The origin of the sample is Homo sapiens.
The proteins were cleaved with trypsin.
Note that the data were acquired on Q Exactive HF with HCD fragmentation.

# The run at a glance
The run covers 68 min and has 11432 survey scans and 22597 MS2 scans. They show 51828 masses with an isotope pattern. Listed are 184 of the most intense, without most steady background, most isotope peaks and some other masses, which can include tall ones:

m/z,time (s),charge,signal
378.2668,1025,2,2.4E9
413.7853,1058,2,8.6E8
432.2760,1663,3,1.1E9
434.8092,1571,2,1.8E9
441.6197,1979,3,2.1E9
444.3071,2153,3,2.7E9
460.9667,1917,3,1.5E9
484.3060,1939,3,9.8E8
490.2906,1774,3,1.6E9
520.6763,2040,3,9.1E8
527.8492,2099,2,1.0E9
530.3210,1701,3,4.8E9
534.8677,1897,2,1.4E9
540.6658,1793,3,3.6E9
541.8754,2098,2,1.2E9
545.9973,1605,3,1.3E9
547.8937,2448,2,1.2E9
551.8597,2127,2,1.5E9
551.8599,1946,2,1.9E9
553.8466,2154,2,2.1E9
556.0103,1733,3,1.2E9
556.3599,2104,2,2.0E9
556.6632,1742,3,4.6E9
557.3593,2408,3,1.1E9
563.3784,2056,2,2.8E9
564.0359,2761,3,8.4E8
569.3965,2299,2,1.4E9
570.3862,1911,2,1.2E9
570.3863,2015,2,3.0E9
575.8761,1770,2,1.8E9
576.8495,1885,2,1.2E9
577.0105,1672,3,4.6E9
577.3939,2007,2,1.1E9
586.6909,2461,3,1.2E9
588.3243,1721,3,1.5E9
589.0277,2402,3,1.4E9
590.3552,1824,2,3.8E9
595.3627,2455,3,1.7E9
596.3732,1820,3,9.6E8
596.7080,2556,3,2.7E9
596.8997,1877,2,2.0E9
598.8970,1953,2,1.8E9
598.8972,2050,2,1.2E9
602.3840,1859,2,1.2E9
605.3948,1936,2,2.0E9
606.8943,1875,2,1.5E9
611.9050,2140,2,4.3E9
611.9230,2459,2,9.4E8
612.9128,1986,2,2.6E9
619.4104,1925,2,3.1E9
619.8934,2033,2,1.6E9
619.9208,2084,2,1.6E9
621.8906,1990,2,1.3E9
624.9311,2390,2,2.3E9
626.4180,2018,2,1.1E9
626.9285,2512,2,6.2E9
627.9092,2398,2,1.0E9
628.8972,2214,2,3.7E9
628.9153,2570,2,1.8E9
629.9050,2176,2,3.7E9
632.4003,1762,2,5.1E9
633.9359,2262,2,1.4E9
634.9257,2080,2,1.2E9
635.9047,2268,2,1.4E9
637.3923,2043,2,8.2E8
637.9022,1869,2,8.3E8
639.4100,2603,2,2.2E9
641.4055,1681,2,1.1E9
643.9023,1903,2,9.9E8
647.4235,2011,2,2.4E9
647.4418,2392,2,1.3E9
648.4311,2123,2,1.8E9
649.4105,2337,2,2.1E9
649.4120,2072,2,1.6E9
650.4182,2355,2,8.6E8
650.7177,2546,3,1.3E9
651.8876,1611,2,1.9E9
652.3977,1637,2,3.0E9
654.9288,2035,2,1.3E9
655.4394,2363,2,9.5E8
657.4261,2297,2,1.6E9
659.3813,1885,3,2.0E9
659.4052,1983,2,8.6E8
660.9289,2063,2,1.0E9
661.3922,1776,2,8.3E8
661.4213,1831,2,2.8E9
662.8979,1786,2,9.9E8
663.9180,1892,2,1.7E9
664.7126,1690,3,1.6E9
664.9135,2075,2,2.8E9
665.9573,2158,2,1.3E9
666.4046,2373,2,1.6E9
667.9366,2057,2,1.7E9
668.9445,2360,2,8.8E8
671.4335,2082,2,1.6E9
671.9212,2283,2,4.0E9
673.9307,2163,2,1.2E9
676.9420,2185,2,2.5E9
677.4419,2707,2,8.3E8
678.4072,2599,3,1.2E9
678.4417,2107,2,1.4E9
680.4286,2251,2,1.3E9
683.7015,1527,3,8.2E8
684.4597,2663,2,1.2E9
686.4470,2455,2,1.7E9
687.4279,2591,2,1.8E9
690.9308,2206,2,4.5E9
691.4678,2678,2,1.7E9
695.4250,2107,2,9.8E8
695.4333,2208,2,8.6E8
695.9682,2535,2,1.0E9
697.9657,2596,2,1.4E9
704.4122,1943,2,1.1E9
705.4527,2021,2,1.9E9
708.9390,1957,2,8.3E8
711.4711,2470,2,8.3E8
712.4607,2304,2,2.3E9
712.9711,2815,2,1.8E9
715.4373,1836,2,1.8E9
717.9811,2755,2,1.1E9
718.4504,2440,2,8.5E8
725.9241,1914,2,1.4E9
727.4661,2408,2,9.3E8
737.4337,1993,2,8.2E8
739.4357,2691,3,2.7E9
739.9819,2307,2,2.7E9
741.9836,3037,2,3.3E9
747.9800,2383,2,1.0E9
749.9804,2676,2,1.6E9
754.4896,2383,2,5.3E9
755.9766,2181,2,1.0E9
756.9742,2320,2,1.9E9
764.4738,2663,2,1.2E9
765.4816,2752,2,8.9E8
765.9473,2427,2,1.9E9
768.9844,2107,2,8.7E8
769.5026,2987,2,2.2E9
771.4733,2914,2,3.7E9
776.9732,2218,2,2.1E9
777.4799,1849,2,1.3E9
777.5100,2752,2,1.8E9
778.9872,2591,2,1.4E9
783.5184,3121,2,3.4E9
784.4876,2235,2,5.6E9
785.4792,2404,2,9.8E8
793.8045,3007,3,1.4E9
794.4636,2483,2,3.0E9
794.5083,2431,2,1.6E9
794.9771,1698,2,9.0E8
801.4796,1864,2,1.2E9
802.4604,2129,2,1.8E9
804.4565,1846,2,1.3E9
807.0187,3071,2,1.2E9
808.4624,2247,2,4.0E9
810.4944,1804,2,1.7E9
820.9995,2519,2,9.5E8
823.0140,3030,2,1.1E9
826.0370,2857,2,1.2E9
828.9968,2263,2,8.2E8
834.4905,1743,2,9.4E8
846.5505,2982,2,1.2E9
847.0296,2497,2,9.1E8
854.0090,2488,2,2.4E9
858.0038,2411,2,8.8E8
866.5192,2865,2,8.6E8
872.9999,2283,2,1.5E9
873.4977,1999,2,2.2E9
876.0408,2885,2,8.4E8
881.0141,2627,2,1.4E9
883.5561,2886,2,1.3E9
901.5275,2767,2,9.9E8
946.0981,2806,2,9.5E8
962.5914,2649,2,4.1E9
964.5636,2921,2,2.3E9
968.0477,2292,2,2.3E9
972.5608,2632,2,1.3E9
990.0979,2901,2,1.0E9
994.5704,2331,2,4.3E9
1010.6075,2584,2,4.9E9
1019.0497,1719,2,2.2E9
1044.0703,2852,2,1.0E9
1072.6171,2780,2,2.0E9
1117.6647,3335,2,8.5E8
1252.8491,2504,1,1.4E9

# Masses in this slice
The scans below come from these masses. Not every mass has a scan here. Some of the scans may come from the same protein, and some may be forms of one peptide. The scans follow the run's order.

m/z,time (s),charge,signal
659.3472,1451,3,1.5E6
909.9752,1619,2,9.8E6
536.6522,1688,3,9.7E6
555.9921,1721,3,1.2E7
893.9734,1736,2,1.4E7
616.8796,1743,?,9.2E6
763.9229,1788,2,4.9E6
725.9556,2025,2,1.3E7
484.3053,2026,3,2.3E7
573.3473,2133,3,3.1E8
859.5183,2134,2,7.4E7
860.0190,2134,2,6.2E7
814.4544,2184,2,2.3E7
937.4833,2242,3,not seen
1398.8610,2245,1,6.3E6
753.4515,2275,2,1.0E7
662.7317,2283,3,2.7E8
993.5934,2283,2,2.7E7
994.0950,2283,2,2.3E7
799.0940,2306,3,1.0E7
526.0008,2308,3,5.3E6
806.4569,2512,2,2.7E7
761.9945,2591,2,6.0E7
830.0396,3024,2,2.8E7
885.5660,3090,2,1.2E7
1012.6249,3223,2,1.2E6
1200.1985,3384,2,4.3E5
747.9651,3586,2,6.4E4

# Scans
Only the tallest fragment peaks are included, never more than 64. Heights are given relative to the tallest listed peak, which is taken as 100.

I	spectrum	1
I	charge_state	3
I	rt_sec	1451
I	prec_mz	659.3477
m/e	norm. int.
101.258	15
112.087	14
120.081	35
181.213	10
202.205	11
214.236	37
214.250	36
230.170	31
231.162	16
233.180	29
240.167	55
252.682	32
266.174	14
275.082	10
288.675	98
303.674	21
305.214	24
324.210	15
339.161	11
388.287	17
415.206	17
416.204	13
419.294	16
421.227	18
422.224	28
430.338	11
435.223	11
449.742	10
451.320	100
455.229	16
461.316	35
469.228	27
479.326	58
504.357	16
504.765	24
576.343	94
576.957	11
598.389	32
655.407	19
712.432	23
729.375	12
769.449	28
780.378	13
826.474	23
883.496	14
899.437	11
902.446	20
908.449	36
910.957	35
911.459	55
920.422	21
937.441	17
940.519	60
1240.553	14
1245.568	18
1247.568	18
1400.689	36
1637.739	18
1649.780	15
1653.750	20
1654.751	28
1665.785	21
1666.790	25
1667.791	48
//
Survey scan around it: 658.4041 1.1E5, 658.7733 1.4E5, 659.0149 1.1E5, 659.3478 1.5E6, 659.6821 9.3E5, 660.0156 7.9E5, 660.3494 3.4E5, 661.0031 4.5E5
Labelled peaks: [(112.087, "immonium R-NH3"), (120.081, "immonium F"), (231.162, "b1++"), (275.082, "internal C[Carbamidomethyl]N"), (288.675, "b2++"), (305.214, "intact tag"), (451.320, "y1"), (461.316, "b1"), (469.228, "b5++"), (576.343, "b2"), (598.389, "y2"), (655.407, "y3"), (712.432, "y4"), (769.449, "y5"), (826.474, "y6"), (883.496, "y7"), (920.422, "b5-NH3"), (937.441, "b5"), (940.519, "y8"), (1247.568, "b10-NH3"), (1400.689, "y12")]
Rank 1: [TMTpro]-RN[Deamidated]SC[Carbamidomethyl]NVGGGGGGFK[TMTpro], probability 90%

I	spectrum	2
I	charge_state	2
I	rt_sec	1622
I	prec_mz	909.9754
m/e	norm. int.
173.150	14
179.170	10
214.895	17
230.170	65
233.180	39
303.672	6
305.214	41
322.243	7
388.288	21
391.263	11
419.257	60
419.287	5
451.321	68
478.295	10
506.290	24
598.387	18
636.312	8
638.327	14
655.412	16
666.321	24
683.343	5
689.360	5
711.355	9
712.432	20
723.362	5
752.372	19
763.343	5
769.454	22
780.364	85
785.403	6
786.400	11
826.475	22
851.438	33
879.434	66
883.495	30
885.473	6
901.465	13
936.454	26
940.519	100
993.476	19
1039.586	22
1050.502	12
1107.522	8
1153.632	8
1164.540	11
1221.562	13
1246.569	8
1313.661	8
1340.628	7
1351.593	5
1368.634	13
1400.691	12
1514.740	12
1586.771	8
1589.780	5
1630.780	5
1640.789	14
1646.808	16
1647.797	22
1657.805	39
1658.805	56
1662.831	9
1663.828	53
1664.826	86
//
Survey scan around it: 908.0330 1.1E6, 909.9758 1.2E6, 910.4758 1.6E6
Relative to scan 1, this peptide measures about 157.09 Da lighter. Shared peaks include that scan's y2, y3, y4, y5, y6, y7, y8 and y12. Shifted by that mass: scan 1's b2 to 419.257 (b1 here), b5 to 780.364 (b4 here).
Labelled peaks: [(305.214, "intact tag"), (391.263, "a1"), (419.257, "b1"), (451.321, "y1"), (478.295, "a2"), (506.290, "b2"), (598.387, "y2"), (638.327, "a3"), (655.412, "y3"), (666.321, "b3"), (712.432, "y4"), (752.372, "a4"), (763.343, "b4-NH3"), (769.454, "y5"), (780.364, "b4"), (826.475, "y6"), (851.438, "a5"), (879.434, "b5"), (883.495, "y7"), (901.465, "prec-NH3++"), (936.454, "b6"), (940.519, "y8"), (993.476, "b7"), (1039.586, "y9"), (1050.502, "b8"), (1107.522, "b9"), (1153.632, "y10"), (1164.540, "b10"), (1221.562, "b11"), (1313.661, "y11"), (1340.628, "a12"), (1351.593, "b12-NH3"), (1368.634, "b12"), (1400.691, "y12")]
Rank 1: [TMTpro]-NSC[Carbamidomethyl]NVGGGGGGFK[TMTpro], probability 99%

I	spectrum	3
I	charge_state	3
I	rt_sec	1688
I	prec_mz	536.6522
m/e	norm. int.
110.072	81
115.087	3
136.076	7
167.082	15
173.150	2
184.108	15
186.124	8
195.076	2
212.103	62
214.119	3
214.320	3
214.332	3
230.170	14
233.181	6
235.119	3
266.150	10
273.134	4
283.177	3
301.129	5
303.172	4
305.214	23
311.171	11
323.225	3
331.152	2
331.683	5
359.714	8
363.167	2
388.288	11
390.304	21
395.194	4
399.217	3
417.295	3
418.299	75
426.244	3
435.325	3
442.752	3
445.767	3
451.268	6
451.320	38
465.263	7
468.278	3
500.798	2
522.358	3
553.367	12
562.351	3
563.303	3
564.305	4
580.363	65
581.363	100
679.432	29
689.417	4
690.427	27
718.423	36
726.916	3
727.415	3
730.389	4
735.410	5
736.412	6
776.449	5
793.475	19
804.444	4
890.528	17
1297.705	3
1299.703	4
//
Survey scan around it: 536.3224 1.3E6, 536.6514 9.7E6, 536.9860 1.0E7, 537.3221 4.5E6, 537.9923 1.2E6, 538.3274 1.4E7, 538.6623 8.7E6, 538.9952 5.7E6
Labelled peaks: none made
Rank 1: no reliable match

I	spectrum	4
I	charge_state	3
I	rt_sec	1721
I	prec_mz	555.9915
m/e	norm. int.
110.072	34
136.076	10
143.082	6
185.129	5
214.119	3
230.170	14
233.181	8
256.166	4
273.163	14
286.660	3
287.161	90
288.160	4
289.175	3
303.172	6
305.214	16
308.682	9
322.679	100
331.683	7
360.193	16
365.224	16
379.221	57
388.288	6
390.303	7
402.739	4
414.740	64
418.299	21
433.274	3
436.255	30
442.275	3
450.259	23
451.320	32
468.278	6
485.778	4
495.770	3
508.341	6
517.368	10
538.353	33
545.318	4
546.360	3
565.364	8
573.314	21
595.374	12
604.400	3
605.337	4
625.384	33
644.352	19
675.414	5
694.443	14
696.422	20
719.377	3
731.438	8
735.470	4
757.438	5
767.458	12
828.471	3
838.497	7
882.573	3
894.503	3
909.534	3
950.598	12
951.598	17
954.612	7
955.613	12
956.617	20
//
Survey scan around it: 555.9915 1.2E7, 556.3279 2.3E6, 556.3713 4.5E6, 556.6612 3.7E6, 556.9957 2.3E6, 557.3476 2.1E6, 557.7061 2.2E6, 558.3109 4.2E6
Labelled peaks: [(110.072, "immonium H"), (143.082, "internal AA"), (185.129, "internal AL"), (214.119, "internal AAA"), (256.166, "internal ALA"), (287.161, "b2++"), (305.214, "intact tag"), (322.679, "b3++"), (365.224, "y9+++"), (379.221, "b4++"), (414.740, "b5++"), (436.255, "b1"), (450.259, "b6++"), (451.320, "y1"), (485.778, "b7++"), (538.353, "y2"), (545.318, "a2"), (573.314, "b2"), (625.384, "y3"), (644.352, "b3"), (696.422, "y4"), (757.438, "b4"), (767.458, "y5"), (828.471, "b5"), (838.497, "y6"), (909.534, "y7")]
Rank 1: [TMTpro]-MHALAAAASSK[TMTpro], probability 99%

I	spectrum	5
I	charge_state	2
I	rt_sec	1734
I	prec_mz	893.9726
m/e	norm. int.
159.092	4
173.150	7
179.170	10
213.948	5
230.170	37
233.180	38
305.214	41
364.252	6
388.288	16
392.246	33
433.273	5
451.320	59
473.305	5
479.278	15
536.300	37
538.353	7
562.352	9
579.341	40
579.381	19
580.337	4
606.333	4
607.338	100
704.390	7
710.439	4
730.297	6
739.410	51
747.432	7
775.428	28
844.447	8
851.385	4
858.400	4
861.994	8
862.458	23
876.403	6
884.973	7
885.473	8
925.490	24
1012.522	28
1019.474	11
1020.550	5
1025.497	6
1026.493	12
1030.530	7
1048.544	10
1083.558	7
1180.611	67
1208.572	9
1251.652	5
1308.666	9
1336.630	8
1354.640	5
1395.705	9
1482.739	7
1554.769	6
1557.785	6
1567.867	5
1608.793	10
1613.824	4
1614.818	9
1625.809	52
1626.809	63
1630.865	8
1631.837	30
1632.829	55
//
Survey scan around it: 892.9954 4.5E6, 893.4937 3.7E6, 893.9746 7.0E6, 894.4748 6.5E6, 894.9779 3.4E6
Labelled peaks: [(159.092, "immonium W"), (305.214, "intact tag"), (364.252, "a1"), (392.246, "b1"), (451.320, "y1"), (479.278, "b2"), (536.300, "b3"), (562.352, "y2-NH3"), (579.341, "a4"), (579.381, "y2"), (607.338, "b4"), (704.390, "b5"), (730.297, "internal PASWC[Carbamidomethyl]Q"), (739.410, "y3"), (747.432, "a6"), (775.428, "b6"), (844.447, "b7-H2O"), (862.458, "b7"), (884.973, "prec-H2O++"), (885.473, "prec-H2O++ 13C"), (925.490, "y4"), (1012.522, "y5"), (1020.550, "a8"), (1030.530, "b8-H2O"), (1048.544, "b8"), (1083.558, "y6"), (1180.611, "y7"), (1208.572, "b9"), (1251.652, "y8"), (1308.666, "y9"), (1336.630, "b10"), (1395.705, "y10")]
Rank 1: [TMTpro]-SSGAPASWC[Carbamidomethyl]QK[TMTpro], probability 99%

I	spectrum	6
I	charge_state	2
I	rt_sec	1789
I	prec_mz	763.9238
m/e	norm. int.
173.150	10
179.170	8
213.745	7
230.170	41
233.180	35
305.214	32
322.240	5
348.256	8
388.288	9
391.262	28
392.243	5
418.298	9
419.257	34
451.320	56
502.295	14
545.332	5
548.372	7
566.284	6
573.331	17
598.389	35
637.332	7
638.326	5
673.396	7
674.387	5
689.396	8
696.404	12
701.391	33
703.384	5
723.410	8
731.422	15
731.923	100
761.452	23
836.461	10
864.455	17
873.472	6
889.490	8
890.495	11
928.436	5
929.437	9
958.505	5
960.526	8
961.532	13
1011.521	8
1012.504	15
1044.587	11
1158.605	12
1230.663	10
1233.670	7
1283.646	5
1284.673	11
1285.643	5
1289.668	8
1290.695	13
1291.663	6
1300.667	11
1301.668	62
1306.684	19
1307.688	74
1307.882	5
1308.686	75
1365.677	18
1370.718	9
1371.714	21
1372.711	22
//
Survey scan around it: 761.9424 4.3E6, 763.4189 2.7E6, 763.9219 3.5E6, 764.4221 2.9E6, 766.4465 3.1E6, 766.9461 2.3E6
Labelled peaks: [(305.214, "intact tag"), (391.262, "a1"), (419.257, "b1"), (451.320, "y1"), (502.295, "b2-CH4SO"), (573.331, "b3-CH4SO"), (598.389, "y2"), (637.332, "b3"), (761.452, "y3"), (873.472, "y4-NH3"), (890.495, "y4"), (929.437, "b5"), (961.532, "y5"), (1012.504, "b6-CH4SO")]
Rank 1: [TMTpro]-NM[Oxidation]AQ[Deamidated]YFK[TMTpro], probability 45% or [TMTpro]-NM[Oxidation]AQYFK[TMTpro] via the M+1 peak, probability 45%

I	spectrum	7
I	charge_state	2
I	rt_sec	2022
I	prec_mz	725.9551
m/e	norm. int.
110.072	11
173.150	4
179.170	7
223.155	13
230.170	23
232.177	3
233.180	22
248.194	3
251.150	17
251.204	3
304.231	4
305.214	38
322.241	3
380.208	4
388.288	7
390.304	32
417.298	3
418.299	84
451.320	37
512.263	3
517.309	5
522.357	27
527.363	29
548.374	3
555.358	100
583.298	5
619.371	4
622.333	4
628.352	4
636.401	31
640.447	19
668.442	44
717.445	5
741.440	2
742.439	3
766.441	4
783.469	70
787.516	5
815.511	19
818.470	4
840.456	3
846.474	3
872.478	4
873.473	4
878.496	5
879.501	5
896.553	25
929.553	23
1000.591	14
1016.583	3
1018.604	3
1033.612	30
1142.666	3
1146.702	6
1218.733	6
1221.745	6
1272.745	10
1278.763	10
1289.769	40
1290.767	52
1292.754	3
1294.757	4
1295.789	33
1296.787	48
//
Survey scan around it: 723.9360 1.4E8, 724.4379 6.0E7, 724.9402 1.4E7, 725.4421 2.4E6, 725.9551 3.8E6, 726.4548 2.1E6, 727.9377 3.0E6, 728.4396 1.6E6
Labelled peaks: [(110.072, "immonium H"), (223.155, "internal HI-CO"), (251.150, "internal HI"), (305.214, "intact tag"), (390.304, "a1"), (418.299, "b1"), (451.320, "y1"), (512.263, "internal HIFN"), (517.309, "y6++"), (522.357, "y2"), (527.363, "a2"), (555.358, "b2"), (619.371, "y3-NH3"), (636.401, "y3"), (640.447, "a3"), (668.442, "b3"), (717.445, "prec-NH3++"), (766.441, "y4-NH3"), (783.469, "y4"), (787.516, "a4"), (815.511, "b4"), (896.553, "y5"), (929.553, "b5"), (1000.591, "b6"), (1016.583, "y6-NH3"), (1033.612, "y6")]
Rank 1: [TMTpro]-LHIFNAK[TMTpro], probability 99%

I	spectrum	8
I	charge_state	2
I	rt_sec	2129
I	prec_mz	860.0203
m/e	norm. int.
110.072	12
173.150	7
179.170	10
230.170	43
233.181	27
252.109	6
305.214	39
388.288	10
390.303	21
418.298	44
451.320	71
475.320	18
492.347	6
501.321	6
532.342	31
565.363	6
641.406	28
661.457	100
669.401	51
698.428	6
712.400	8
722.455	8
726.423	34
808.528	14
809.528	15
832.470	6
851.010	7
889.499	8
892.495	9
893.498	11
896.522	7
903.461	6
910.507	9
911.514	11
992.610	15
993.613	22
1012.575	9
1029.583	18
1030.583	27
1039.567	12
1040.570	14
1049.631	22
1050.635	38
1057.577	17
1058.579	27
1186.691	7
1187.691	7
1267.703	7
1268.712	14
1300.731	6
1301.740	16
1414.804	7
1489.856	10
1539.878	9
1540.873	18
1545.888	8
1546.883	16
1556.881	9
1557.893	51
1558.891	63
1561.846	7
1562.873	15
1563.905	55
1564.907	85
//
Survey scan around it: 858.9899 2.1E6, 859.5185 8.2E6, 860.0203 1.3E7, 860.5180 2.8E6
Labelled peaks: [(110.072, "immonium H"), (252.109, "internal GGH"), (305.214, "intact tag"), (390.303, "a1"), (418.298, "b1"), (451.320, "y1"), (475.320, "b2"), (532.342, "b3"), (641.406, "a4"), (661.457, "y3"), (669.401, "b4"), (698.428, "a5"), (726.423, "b5"), (808.528, "y4"), (809.528, "y4 13C"), (851.010, "prec-NH3++"), (892.495, "b7-H2O"), (893.498, "b7-H2O 13C"), (910.507, "b7"), (911.514, "b7 13C"), (992.610, "y6"), (993.613, "y6 13C"), (1029.583, "a8"), (1030.583, "a8 13C"), (1039.567, "b8-H2O"), (1040.570, "b8-H2O 13C"), (1049.631, "y7"), (1050.635, "y7 13C"), (1057.577, "b8"), (1058.579, "b8 13C"), (1186.691, "y8"), (1187.691, "y8 13C"), (1267.703, "b10"), (1268.712, "b10 13C"), (1300.731, "y10"), (1301.740, "y10 13C")]
Rank 1: [TMTpro]-LGGHGPSFPLK[TMTpro] via the M+1 peak, probability 99%

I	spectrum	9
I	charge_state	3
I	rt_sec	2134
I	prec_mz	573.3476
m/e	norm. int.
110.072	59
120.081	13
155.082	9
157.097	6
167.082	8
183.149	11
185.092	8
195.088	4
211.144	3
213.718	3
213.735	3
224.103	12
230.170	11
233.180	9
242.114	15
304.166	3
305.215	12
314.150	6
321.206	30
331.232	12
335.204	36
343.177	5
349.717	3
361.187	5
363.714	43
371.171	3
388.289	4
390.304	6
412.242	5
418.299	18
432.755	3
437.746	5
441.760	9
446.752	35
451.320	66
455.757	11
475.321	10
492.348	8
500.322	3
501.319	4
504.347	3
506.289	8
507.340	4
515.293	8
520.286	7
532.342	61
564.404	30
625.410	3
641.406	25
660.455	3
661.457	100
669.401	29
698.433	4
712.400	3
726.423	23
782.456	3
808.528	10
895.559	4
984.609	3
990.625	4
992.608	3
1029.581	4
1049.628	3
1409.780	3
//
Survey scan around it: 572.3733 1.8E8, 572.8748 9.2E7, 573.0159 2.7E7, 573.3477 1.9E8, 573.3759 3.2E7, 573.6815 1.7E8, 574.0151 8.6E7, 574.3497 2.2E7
Labelled peaks: [(110.072, "immonium H"), (120.081, "immonium F"), (155.082, "internal GP"), (157.097, "internal PS-CO"), (167.082, "internal PS-H2O"), (183.149, "internal PL-CO"), (185.092, "internal PS"), (195.088, "internal GH"), (211.144, "internal PL"), (224.103, "internal GPS-H2O"), (242.114, "internal GPS"), (305.215, "intact tag"), (331.232, "y3++"), (335.204, "b4++"), (363.714, "b5++"), (390.304, "a1"), (412.242, "b6++"), (418.299, "b1"), (446.752, "b7-H2O++"), (451.320, "y1"), (455.757, "b7++"), (475.321, "b2"), (504.347, "a3"), (520.286, "b8-H2O++"), (532.342, "b3"), (564.404, "y2"), (641.406, "a4"), (661.457, "y3"), (669.401, "b4"), (726.423, "b5"), (808.528, "y4"), (895.559, "y5"), (992.608, "y6"), (1049.628, "y7")]
Rank 1: [TMTpro]-LGGHGPSFPLK[TMTpro], probability 99%

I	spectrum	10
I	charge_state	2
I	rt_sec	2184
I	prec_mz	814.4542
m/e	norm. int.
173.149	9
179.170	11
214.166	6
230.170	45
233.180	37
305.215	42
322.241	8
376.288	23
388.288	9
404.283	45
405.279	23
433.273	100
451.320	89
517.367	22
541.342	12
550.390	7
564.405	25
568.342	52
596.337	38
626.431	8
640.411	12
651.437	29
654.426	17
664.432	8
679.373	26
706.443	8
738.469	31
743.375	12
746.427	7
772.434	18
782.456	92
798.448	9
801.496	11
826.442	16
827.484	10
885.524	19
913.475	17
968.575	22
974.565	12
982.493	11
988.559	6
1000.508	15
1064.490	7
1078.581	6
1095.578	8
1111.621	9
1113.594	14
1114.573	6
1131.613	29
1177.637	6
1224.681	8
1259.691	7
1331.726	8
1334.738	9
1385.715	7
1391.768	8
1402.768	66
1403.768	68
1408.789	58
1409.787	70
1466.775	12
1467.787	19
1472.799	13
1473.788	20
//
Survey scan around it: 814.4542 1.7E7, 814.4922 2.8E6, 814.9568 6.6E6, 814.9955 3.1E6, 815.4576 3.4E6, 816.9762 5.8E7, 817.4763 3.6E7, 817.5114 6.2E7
Labelled peaks: [(305.215, "intact tag"), (405.279, "a1"), (433.273, "b1"), (451.320, "y1"), (564.405, "y2"), (568.342, "a2"), (596.337, "b2"), (651.437, "y3"), (679.373, "b3-CH4SO"), (738.469, "y4"), (743.375, "b3"), (782.456, "prec-CH4SO++"), (826.442, "b4-CH4SO"), (913.475, "b5-CH4SO"), (968.575, "y6-CH4SO"), (1000.508, "b6-CH4SO"), (1113.594, "b7-CH4SO")]
Rank 1: [TMTpro]-QYM[Oxidation]FSSLK[TMTpro], probability 99%
Probable second peptide in the scan: [TMTpro]-VLHFYNVK[TMTpro] (2+, m/z 814.50): b2 517.367, y2 550.390, b3 654.426, y3 664.432, b4 801.496, y5 974.565, y6 1111.621

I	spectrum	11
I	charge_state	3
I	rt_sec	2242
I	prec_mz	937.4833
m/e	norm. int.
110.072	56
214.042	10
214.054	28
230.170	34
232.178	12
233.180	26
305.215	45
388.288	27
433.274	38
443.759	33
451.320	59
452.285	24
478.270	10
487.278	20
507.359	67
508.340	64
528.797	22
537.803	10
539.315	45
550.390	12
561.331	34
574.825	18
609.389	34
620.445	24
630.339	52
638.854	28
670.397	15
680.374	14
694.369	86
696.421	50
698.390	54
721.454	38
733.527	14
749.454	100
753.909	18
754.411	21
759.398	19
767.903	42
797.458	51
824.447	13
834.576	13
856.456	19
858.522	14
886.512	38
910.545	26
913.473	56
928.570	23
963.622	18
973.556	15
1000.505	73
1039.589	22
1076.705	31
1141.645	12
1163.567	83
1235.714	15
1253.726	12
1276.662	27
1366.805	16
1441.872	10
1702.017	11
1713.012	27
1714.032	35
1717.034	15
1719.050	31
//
Labelled peaks: [(110.072, "immonium H"), (305.215, "intact tag"), (443.759, "b5++"), (451.320, "y1"), (452.285, "b1"), (478.270, "b6-H2O++"), (487.278, "b6++"), (508.340, "y2"), (528.797, "b7-H2O++"), (537.803, "b7++"), (539.315, "b2"), (609.389, "y3"), (630.339, "b9++"), (694.369, "b10++"), (696.421, "y4"), (721.454, "a4"), (749.454, "b4"), (759.398, "b11-NH3++"), (767.903, "b11++"), (824.447, "b12++"), (856.456, "y5"), (858.522, "a5"), (886.512, "b5"), (913.473, "y6"), (1000.505, "y7"), (1163.567, "y8"), (1276.662, "y9")]
Rank 1: [TMTpro]-FSPIHSTGQQFIYSGC[Carbamidomethyl]STGK[TMTpro], probability 99%

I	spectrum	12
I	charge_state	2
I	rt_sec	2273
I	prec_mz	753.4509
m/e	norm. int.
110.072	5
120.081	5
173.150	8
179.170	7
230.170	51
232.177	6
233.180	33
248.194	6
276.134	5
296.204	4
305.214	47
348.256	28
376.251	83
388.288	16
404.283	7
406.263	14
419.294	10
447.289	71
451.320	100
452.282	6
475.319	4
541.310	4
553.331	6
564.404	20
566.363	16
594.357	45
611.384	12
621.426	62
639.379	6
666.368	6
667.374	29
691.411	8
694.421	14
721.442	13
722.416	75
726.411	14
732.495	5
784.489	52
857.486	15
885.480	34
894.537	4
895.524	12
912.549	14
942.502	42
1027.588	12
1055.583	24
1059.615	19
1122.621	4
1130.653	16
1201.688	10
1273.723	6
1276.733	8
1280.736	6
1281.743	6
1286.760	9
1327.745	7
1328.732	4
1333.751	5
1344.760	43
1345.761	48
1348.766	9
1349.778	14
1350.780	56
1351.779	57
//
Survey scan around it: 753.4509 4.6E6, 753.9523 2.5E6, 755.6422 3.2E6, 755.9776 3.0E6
Labelled peaks: [(120.081, "immonium F"), (276.134, "internal FQ"), (305.214, "intact tag"), (348.256, "a1"), (376.251, "b1"), (419.294, "a2"), (447.289, "b2"), (451.320, "y1"), (564.404, "y2"), (566.363, "a3"), (594.357, "b3"), (621.426, "y3"), (694.421, "a4"), (722.416, "b4"), (784.489, "y4"), (857.486, "a5"), (885.480, "b5"), (895.524, "y5-NH3"), (912.549, "y5"), (942.502, "b6"), (1027.588, "a7"), (1055.583, "b7"), (1059.615, "y6"), (1130.653, "y7")]
Rank 1: [TMTpro]-AAFQYGIK[TMTpro], probability 99%

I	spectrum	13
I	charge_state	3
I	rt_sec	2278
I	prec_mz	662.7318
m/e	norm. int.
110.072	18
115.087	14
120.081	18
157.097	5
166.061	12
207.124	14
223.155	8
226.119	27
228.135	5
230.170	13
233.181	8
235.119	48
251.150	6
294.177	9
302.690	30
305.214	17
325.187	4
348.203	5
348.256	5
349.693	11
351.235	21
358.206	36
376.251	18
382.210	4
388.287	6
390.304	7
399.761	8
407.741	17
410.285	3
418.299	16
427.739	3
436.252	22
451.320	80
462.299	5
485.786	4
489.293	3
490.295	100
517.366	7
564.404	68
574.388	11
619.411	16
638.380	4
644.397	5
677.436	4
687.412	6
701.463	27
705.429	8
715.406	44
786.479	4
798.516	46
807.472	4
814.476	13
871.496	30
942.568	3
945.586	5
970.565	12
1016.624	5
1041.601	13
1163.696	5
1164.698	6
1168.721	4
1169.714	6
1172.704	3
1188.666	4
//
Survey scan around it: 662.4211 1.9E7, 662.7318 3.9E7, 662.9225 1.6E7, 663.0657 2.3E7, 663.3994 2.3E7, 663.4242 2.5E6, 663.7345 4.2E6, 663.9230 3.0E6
Labelled peaks: [(110.072, "immonium H"), (120.081, "immonium F"), (157.097, "internal VG"), (207.124, "internal PH-CO"), (223.155, "internal HI-CO"), (226.119, "internal PQ"), (228.135, "internal QV"), (235.119, "internal PH"), (251.150, "internal HI"), (305.214, "intact tag"), (325.187, "internal PQV"), (348.203, "internal PHI"), (348.256, "a1"), (351.235, "y3++"), (376.251, "b1"), (382.210, "internal PQVG"), (399.761, "y4++"), (451.320, "y1"), (462.299, "a2"), (490.295, "b2"), (564.404, "y2"), (687.412, "a4"), (701.463, "y3"), (715.406, "b4"), (786.479, "a5"), (798.516, "y4"), (814.476, "b5"), (871.496, "b6"), (942.568, "a7"), (945.586, "y5"), (970.565, "b7"), (1016.624, "y6"), (1041.601, "b8"), (1172.704, "y8"), (1188.666, "b9")]
Rank 1: [TMTpro]-ANPQVGVAFPHIK[TMTpro], probability 99%
Probable second peptide in the scan: [TMTpro]-LVGMPAK[TMTpro] (2+, m/z 662.42): b2 517.366, b3 574.388, y3 619.411, b4 705.429, y5 807.472

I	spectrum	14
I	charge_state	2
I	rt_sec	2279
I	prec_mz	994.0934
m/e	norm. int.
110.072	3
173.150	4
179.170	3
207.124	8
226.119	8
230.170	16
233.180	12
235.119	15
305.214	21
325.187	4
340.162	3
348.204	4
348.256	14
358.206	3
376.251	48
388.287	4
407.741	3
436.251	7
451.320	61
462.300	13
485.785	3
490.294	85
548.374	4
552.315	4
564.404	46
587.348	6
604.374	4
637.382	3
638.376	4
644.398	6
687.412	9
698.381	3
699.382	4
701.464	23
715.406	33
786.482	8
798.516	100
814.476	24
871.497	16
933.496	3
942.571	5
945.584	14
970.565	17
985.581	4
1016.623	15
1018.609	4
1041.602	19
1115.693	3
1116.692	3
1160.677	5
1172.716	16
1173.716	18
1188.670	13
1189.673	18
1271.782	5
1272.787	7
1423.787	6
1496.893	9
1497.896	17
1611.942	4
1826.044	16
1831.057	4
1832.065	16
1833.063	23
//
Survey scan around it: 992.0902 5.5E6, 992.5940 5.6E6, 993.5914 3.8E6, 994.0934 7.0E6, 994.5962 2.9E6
Labelled peaks: [(110.072, "immonium H"), (207.124, "internal PH-CO"), (226.119, "internal PQ"), (235.119, "internal PH"), (305.214, "intact tag"), (325.187, "internal PQV"), (340.162, "internal NPQ"), (348.204, "internal PHI"), (348.256, "a1"), (376.251, "b1"), (451.320, "y1"), (462.300, "a2"), (490.294, "b2"), (552.315, "internal PQVGVA"), (564.404, "y2"), (587.348, "b3"), (687.412, "a4"), (698.381, "b4-NH3"), (699.382, "b4-NH3 13C"), (701.464, "y3"), (715.406, "b4"), (786.482, "a5"), (798.516, "y4"), (814.476, "b5"), (871.497, "b6"), (942.571, "a7"), (945.584, "y5"), (970.565, "b7"), (1016.623, "y6"), (1041.602, "b8"), (1115.693, "y7"), (1116.692, "y7 13C"), (1160.677, "a9"), (1172.716, "y8"), (1173.716, "y8 13C"), (1188.670, "b9"), (1189.673, "b9 13C"), (1271.782, "y9"), (1272.787, "y9 13C"), (1496.893, "y11"), (1497.896, "y11 13C")]
Rank 1: [TMTpro]-ANPQVGVAFPHIK[TMTpro] via the M+1 peak, probability 99%

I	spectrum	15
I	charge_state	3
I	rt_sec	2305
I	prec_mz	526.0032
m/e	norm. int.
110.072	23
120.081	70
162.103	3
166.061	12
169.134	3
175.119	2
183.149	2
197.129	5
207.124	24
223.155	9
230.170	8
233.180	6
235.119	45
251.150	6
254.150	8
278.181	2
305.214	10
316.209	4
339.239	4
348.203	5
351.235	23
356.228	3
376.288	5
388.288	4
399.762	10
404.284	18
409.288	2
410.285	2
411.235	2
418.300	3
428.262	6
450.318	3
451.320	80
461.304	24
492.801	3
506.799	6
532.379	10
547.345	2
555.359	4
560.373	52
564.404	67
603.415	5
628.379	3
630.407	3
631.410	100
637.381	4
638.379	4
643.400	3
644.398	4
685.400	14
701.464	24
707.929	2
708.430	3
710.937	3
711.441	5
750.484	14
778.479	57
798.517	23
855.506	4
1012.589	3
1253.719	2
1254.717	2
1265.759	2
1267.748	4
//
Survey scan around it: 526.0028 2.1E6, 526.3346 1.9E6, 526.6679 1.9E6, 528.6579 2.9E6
Compared with scan 13, this peptide measures about 410.19 Da lighter. The peaks in common include scan 13's y1, y2, y3, y3++, y4 and y4++. Moved by the same mass: scan 13's b5 to 404.284 (b1 here), b6 to 461.304 (b2 here), b7 to 560.373 (b3 here), b8 to 631.410 (b4 here), b9 to 778.479 (b5 here).
Labelled peaks: [(110.072, "immonium H"), (120.081, "immonium F"), (207.124, "internal PH-CO"), (223.155, "internal HI-CO"), (235.119, "internal PH"), (251.150, "internal HI"), (305.214, "intact tag"), (348.203, "internal PHI"), (351.235, "y3++"), (376.288, "a1"), (399.762, "y4++"), (404.284, "b1"), (451.320, "y1"), (461.304, "b2"), (506.799, "b7++"), (532.379, "a3"), (560.373, "b3"), (564.404, "y2"), (603.415, "a4"), (631.410, "b4"), (701.464, "y3"), (750.484, "a5"), (778.479, "b5"), (798.517, "y4"), (1012.589, "b7")]
Rank 1: [TMTpro]-VGVAFPHIK[TMTpro], probability 99%

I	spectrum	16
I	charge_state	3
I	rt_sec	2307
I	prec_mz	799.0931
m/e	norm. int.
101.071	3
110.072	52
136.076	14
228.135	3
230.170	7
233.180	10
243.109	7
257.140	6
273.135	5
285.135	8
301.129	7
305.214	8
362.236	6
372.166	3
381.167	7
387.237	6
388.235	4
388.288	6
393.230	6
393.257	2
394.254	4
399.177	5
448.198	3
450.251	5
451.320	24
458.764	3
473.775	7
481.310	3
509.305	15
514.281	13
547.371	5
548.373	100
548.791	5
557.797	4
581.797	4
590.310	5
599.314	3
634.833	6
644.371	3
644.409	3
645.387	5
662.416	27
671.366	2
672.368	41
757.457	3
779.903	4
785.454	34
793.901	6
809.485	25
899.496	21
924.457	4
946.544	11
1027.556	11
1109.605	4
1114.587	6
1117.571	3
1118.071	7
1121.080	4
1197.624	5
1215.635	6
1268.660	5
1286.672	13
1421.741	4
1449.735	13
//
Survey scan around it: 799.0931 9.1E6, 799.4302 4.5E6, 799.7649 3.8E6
Labelled peaks: [(101.071, "immonium Q"), (110.072, "immonium H"), (136.076, "immonium Y"), (228.135, "internal LN"), (243.109, "internal NQ"), (257.140, "internal HF-CO"), (273.135, "internal YH-CO"), (285.135, "internal HF"), (301.129, "internal YH"), (305.214, "intact tag"), (362.236, "b1"), (372.166, "internal AYH"), (399.177, "internal HFN"), (448.198, "internal YHF"), (451.320, "y1"), (473.775, "y5++"), (481.310, "a2"), (509.305, "b2"), (548.373, "y2"), (644.371, "a3"), (644.409, "y3-H2O"), (645.387, "y3-NH3"), (662.416, "y3"), (672.368, "b3"), (757.457, "a4"), (785.454, "b4"), (793.901, "b11++"), (809.485, "y4"), (899.496, "b5"), (924.457, "b13++"), (946.544, "y5"), (1027.556, "b6"), (1109.605, "y6"), (1114.587, "b7"), (1197.624, "b8-H2O"), (1215.635, "b8"), (1268.660, "b9-H2O"), (1286.672, "b9"), (1421.741, "a10"), (1449.735, "b10")]
Rank 1: [TMTpro]-GFYLNQSTAYHFNPK[TMTpro], probability 99%

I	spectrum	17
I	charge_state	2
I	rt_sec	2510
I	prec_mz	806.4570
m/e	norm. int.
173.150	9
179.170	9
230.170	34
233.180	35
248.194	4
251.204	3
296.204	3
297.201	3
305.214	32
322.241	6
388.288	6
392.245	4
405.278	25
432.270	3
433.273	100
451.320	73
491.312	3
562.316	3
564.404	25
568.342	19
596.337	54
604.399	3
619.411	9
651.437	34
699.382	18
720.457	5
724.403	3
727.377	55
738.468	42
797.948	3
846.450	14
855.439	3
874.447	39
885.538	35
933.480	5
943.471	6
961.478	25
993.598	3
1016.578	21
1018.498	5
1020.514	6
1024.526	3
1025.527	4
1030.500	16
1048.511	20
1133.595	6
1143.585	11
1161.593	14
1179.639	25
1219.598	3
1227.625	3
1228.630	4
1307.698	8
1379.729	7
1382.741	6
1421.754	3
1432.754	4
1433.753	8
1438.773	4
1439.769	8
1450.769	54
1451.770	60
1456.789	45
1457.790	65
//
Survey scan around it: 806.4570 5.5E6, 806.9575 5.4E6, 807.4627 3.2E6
Compared with scan 10, this peptide measures about 15.99 Da lighter. Shared peaks include that scan's b1, b2, y1, y2, y3 and y4. Shifted by that mass: scan 10's b3 to 727.377.
Labelled peaks: [(305.214, "intact tag"), (405.278, "a1"), (433.273, "b1"), (451.320, "y1"), (564.404, "y2"), (568.342, "a2"), (596.337, "b2"), (651.437, "y3"), (699.382, "a3"), (720.457, "y4-H2O"), (727.377, "b3"), (738.468, "y4"), (797.948, "prec-NH3++"), (846.450, "a4"), (874.447, "b4"), (885.538, "y5"), (933.480, "a5"), (943.471, "b5-H2O"), (961.478, "b5"), (1016.578, "y6"), (1020.514, "a6"), (1030.500, "b6-H2O"), (1048.511, "b6"), (1133.595, "a7"), (1143.585, "b7-H2O"), (1161.593, "b7"), (1179.639, "y7")]
Rank 1: [TMTpro]-QYMFSSLK[TMTpro], probability 99%

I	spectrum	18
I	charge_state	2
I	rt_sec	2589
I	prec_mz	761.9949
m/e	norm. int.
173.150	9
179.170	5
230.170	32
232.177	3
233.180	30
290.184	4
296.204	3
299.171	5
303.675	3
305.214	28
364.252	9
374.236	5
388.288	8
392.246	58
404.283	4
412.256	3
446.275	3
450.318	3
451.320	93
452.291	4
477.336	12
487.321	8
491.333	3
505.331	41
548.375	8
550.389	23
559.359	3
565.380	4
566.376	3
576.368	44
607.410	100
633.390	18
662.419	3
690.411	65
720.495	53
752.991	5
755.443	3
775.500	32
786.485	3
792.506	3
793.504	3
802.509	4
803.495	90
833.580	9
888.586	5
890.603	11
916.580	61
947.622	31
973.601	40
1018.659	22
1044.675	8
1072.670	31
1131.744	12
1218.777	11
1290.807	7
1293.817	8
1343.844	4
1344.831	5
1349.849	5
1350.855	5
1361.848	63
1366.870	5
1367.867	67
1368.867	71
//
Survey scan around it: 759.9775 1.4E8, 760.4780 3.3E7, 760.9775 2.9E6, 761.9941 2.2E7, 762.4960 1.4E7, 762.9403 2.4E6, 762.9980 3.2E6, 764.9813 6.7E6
Labelled peaks: none made
Rank 1: not identified

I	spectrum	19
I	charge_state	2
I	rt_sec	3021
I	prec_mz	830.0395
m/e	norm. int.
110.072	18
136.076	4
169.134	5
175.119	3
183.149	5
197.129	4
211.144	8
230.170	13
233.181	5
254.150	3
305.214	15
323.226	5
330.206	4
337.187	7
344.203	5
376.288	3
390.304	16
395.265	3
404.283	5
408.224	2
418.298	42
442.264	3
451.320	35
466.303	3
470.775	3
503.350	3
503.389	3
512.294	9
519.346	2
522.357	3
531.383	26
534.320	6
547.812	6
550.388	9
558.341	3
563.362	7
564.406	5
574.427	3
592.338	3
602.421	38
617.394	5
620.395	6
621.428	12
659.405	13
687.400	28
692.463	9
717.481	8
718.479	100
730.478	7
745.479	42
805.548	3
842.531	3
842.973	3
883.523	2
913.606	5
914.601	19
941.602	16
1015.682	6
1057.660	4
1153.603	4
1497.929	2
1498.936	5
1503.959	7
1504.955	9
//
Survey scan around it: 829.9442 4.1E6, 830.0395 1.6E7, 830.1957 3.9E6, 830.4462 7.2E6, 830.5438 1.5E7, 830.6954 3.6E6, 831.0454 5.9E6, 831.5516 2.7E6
Labelled peaks: [(169.134, "internal PV-CO"), (197.129, "internal PV"), (254.150, "internal VPG"), (305.214, "intact tag"), (390.304, "a1"), (418.298, "b1"), (451.320, "y1"), (503.389, "a2"), (531.383, "b2"), (564.406, "y2"), (574.427, "a3"), (602.421, "b3"), (621.428, "y3"), (717.481, "a4"), (718.479, "y4"), (745.479, "b4"), (842.531, "b5"), (913.606, "a6"), (914.601, "y6"), (941.602, "b6"), (1057.660, "y7")]
Rank 1: [TMTpro]-LLAE[Methyl]PVPGIK[TMTpro], probability 90%

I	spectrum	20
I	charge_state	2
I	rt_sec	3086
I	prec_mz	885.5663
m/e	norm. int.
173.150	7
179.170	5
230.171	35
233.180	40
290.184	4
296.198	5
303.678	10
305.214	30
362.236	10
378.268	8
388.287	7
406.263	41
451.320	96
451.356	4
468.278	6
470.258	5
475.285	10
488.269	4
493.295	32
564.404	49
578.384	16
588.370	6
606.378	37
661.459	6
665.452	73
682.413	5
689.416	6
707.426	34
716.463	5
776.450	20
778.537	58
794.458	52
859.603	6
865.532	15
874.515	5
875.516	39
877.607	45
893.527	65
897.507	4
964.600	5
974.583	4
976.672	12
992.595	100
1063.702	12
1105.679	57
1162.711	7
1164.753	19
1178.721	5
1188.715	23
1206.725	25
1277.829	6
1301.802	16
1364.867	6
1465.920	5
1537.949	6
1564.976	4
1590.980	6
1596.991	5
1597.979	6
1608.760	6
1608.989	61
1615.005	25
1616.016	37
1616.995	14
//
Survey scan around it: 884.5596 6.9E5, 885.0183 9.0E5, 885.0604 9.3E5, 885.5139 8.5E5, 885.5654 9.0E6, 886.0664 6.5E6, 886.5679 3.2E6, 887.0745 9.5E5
Labelled peaks: [(305.214, "intact tag"), (378.268, "a1"), (406.263, "b1"), (451.320, "y1"), (475.285, "b2-H2O"), (493.295, "b2"), (564.404, "y2"), (578.384, "a3"), (588.370, "b3-H2O"), (606.378, "b3"), (665.452, "y3"), (689.416, "b4-H2O"), (707.426, "b4"), (776.450, "b5-H2O"), (778.537, "y4"), (794.458, "b5"), (865.532, "a6"), (875.516, "b6-H2O"), (877.607, "y5"), (893.527, "b6"), (964.600, "a7"), (974.583, "b7-H2O"), (976.672, "y6"), (992.595, "b7"), (1063.702, "y7"), (1105.679, "b8"), (1164.753, "y8"), (1188.715, "b9-H2O"), (1206.725, "b9"), (1277.829, "y9"), (1301.802, "b10-H2O"), (1364.867, "y10")]
Rank 1: [TMTpro]-TSLTSVVLTLK[TMTpro], probability 99%

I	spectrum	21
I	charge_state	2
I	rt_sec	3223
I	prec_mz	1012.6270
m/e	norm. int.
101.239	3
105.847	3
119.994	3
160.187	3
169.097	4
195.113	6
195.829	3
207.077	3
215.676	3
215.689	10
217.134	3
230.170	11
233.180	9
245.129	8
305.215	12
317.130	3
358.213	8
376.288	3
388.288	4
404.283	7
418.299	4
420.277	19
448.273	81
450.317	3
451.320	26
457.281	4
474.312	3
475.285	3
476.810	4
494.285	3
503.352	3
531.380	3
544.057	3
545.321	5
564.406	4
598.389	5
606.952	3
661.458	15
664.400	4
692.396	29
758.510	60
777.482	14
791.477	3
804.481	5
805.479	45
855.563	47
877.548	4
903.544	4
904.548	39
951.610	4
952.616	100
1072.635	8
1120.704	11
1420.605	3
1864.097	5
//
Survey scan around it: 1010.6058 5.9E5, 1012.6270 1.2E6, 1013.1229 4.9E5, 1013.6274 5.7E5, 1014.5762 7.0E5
Labelled peaks: [(169.097, "internal PA"), (195.113, "internal PP"), (217.134, "internal PF-CO"), (245.129, "internal PF"), (305.215, "intact tag"), (358.213, "internal PFL"), (420.277, "a1"), (448.273, "b1"), (451.320, "y1"), (457.281, "internal PFLV"), (476.810, "y6++"), (545.321, "b2"), (564.406, "y2"), (661.458, "y3"), (664.400, "a3"), (692.396, "b3"), (758.510, "y4"), (777.482, "a4"), (805.479, "b4"), (855.563, "y5"), (904.548, "b5"), (952.616, "y6"), (1072.635, "b7"), (1120.704, "y8")]
Rank 1: [TMTpro]-E[Methyl]PFLVPAPPPPLK[TMTpro], probability 90%

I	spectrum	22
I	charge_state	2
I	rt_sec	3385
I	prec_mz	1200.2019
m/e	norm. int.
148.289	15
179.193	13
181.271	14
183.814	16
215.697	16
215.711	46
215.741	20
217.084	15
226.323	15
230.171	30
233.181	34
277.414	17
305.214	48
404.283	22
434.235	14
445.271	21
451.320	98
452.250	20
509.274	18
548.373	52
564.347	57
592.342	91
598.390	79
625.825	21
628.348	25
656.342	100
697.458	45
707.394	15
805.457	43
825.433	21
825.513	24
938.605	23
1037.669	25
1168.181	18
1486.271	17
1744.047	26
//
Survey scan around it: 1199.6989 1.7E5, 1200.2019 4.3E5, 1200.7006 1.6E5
Labelled peaks: none made
Rank 1: no peptide assigned

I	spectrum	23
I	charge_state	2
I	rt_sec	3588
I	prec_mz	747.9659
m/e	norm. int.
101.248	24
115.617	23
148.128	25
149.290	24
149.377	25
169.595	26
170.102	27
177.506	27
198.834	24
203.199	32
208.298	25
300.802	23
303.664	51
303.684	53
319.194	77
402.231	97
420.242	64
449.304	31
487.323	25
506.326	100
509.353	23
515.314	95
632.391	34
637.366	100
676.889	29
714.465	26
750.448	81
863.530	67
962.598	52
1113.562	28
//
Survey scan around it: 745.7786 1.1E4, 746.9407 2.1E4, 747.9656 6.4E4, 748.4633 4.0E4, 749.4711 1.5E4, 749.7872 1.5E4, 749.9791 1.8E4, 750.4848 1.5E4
Labelled peaks: none made
Rank 1: no confident match

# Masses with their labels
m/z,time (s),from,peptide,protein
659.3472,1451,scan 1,[TMTpro]-RN[Deamidated]SC[Carbamidomethyl]NVGGGGGGFK[TMTpro],MEPCE
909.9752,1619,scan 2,[TMTpro]-NSC[Carbamidomethyl]NVGGGGGGFK[TMTpro],MEPCE
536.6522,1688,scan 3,unassigned,-
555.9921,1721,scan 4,[TMTpro]-MHALAAAASSK[TMTpro],GAMT
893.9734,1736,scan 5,[TMTpro]-SSGAPASWC[Carbamidomethyl]QK[TMTpro],DHX40
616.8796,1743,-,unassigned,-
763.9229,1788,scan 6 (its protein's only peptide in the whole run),[TMTpro]-NM[Oxidation]AQ[Deamidated]YFK[TMTpro] (uncertain),PLCG1 (rests on one peptide)
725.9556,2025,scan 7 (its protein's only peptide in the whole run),[TMTpro]-LHIFNAK[TMTpro],PHF6 (rests on one peptide)
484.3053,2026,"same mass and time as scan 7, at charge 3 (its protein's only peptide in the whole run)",[TMTpro]-LHIFNAK[TMTpro],PHF6 (rests on one peptide)
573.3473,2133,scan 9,[TMTpro]-LGGHGPSFPLK[TMTpro],XRCC5
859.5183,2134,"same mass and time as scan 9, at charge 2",[TMTpro]-LGGHGPSFPLK[TMTpro],XRCC5
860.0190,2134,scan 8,[TMTpro]-LGGHGPSFPLK[TMTpro] via the M+1 peak,XRCC5
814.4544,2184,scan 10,[TMTpro]-QYM[Oxidation]FSSLK[TMTpro],XRCC5
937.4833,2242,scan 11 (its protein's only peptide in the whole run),[TMTpro]-FSPIHSTGQQFIYSGC[Carbamidomethyl]STGK[TMTpro],DCAF11 (rests on one peptide)
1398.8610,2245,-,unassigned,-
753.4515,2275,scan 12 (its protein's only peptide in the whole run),[TMTpro]-AAFQYGIK[TMTpro],IK (rests on one peptide)
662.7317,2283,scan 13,[TMTpro]-ANPQVGVAFPHIK[TMTpro],XRCC5
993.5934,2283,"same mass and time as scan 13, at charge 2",[TMTpro]-ANPQVGVAFPHIK[TMTpro],XRCC5
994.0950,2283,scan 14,[TMTpro]-ANPQVGVAFPHIK[TMTpro] via the M+1 peak,XRCC5
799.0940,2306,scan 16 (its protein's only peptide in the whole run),[TMTpro]-GFYLNQSTAYHFNPK[TMTpro],CLUH (rests on one peptide)
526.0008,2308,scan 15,[TMTpro]-VGVAFPHIK[TMTpro],XRCC5
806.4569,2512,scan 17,[TMTpro]-QYMFSSLK[TMTpro],XRCC5
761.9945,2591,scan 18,unassigned,-
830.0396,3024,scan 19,[TMTpro]-LLAE[Methyl]PVPGIK[TMTpro],UBE2N (or a close relative)
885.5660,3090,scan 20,[TMTpro]-TSLTSVVLTLK[TMTpro],DHX40
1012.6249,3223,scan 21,[TMTpro]-E[Methyl]PFLVPAPPPPLK[TMTpro],MEPCE
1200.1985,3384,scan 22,unassigned,-
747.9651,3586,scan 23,unassigned,-

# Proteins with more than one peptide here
- Scans 1, 2 and 21: 3 peptides of 7SK snRNA methylphosphate capping enzyme (MEPCE, Q7L2J0). These scans cover residues 9-21 and 150-163 of its 689 residues.
- Scans 5 and 20: 2 peptides of Probable ATP-dependent RNA helicase DHX40 (DHX40, Q8IX18). These scans cover residues 429-439 and 565-575 of its 779 residues.
- Scans 8, 9, 10, 13, 14, 15 and 17: 4 peptides of X-ray repair cross-complementing protein 5 (XRCC5, P13010). These scans cover residues 185-195, 401-413 and 432-439 of its 732 residues.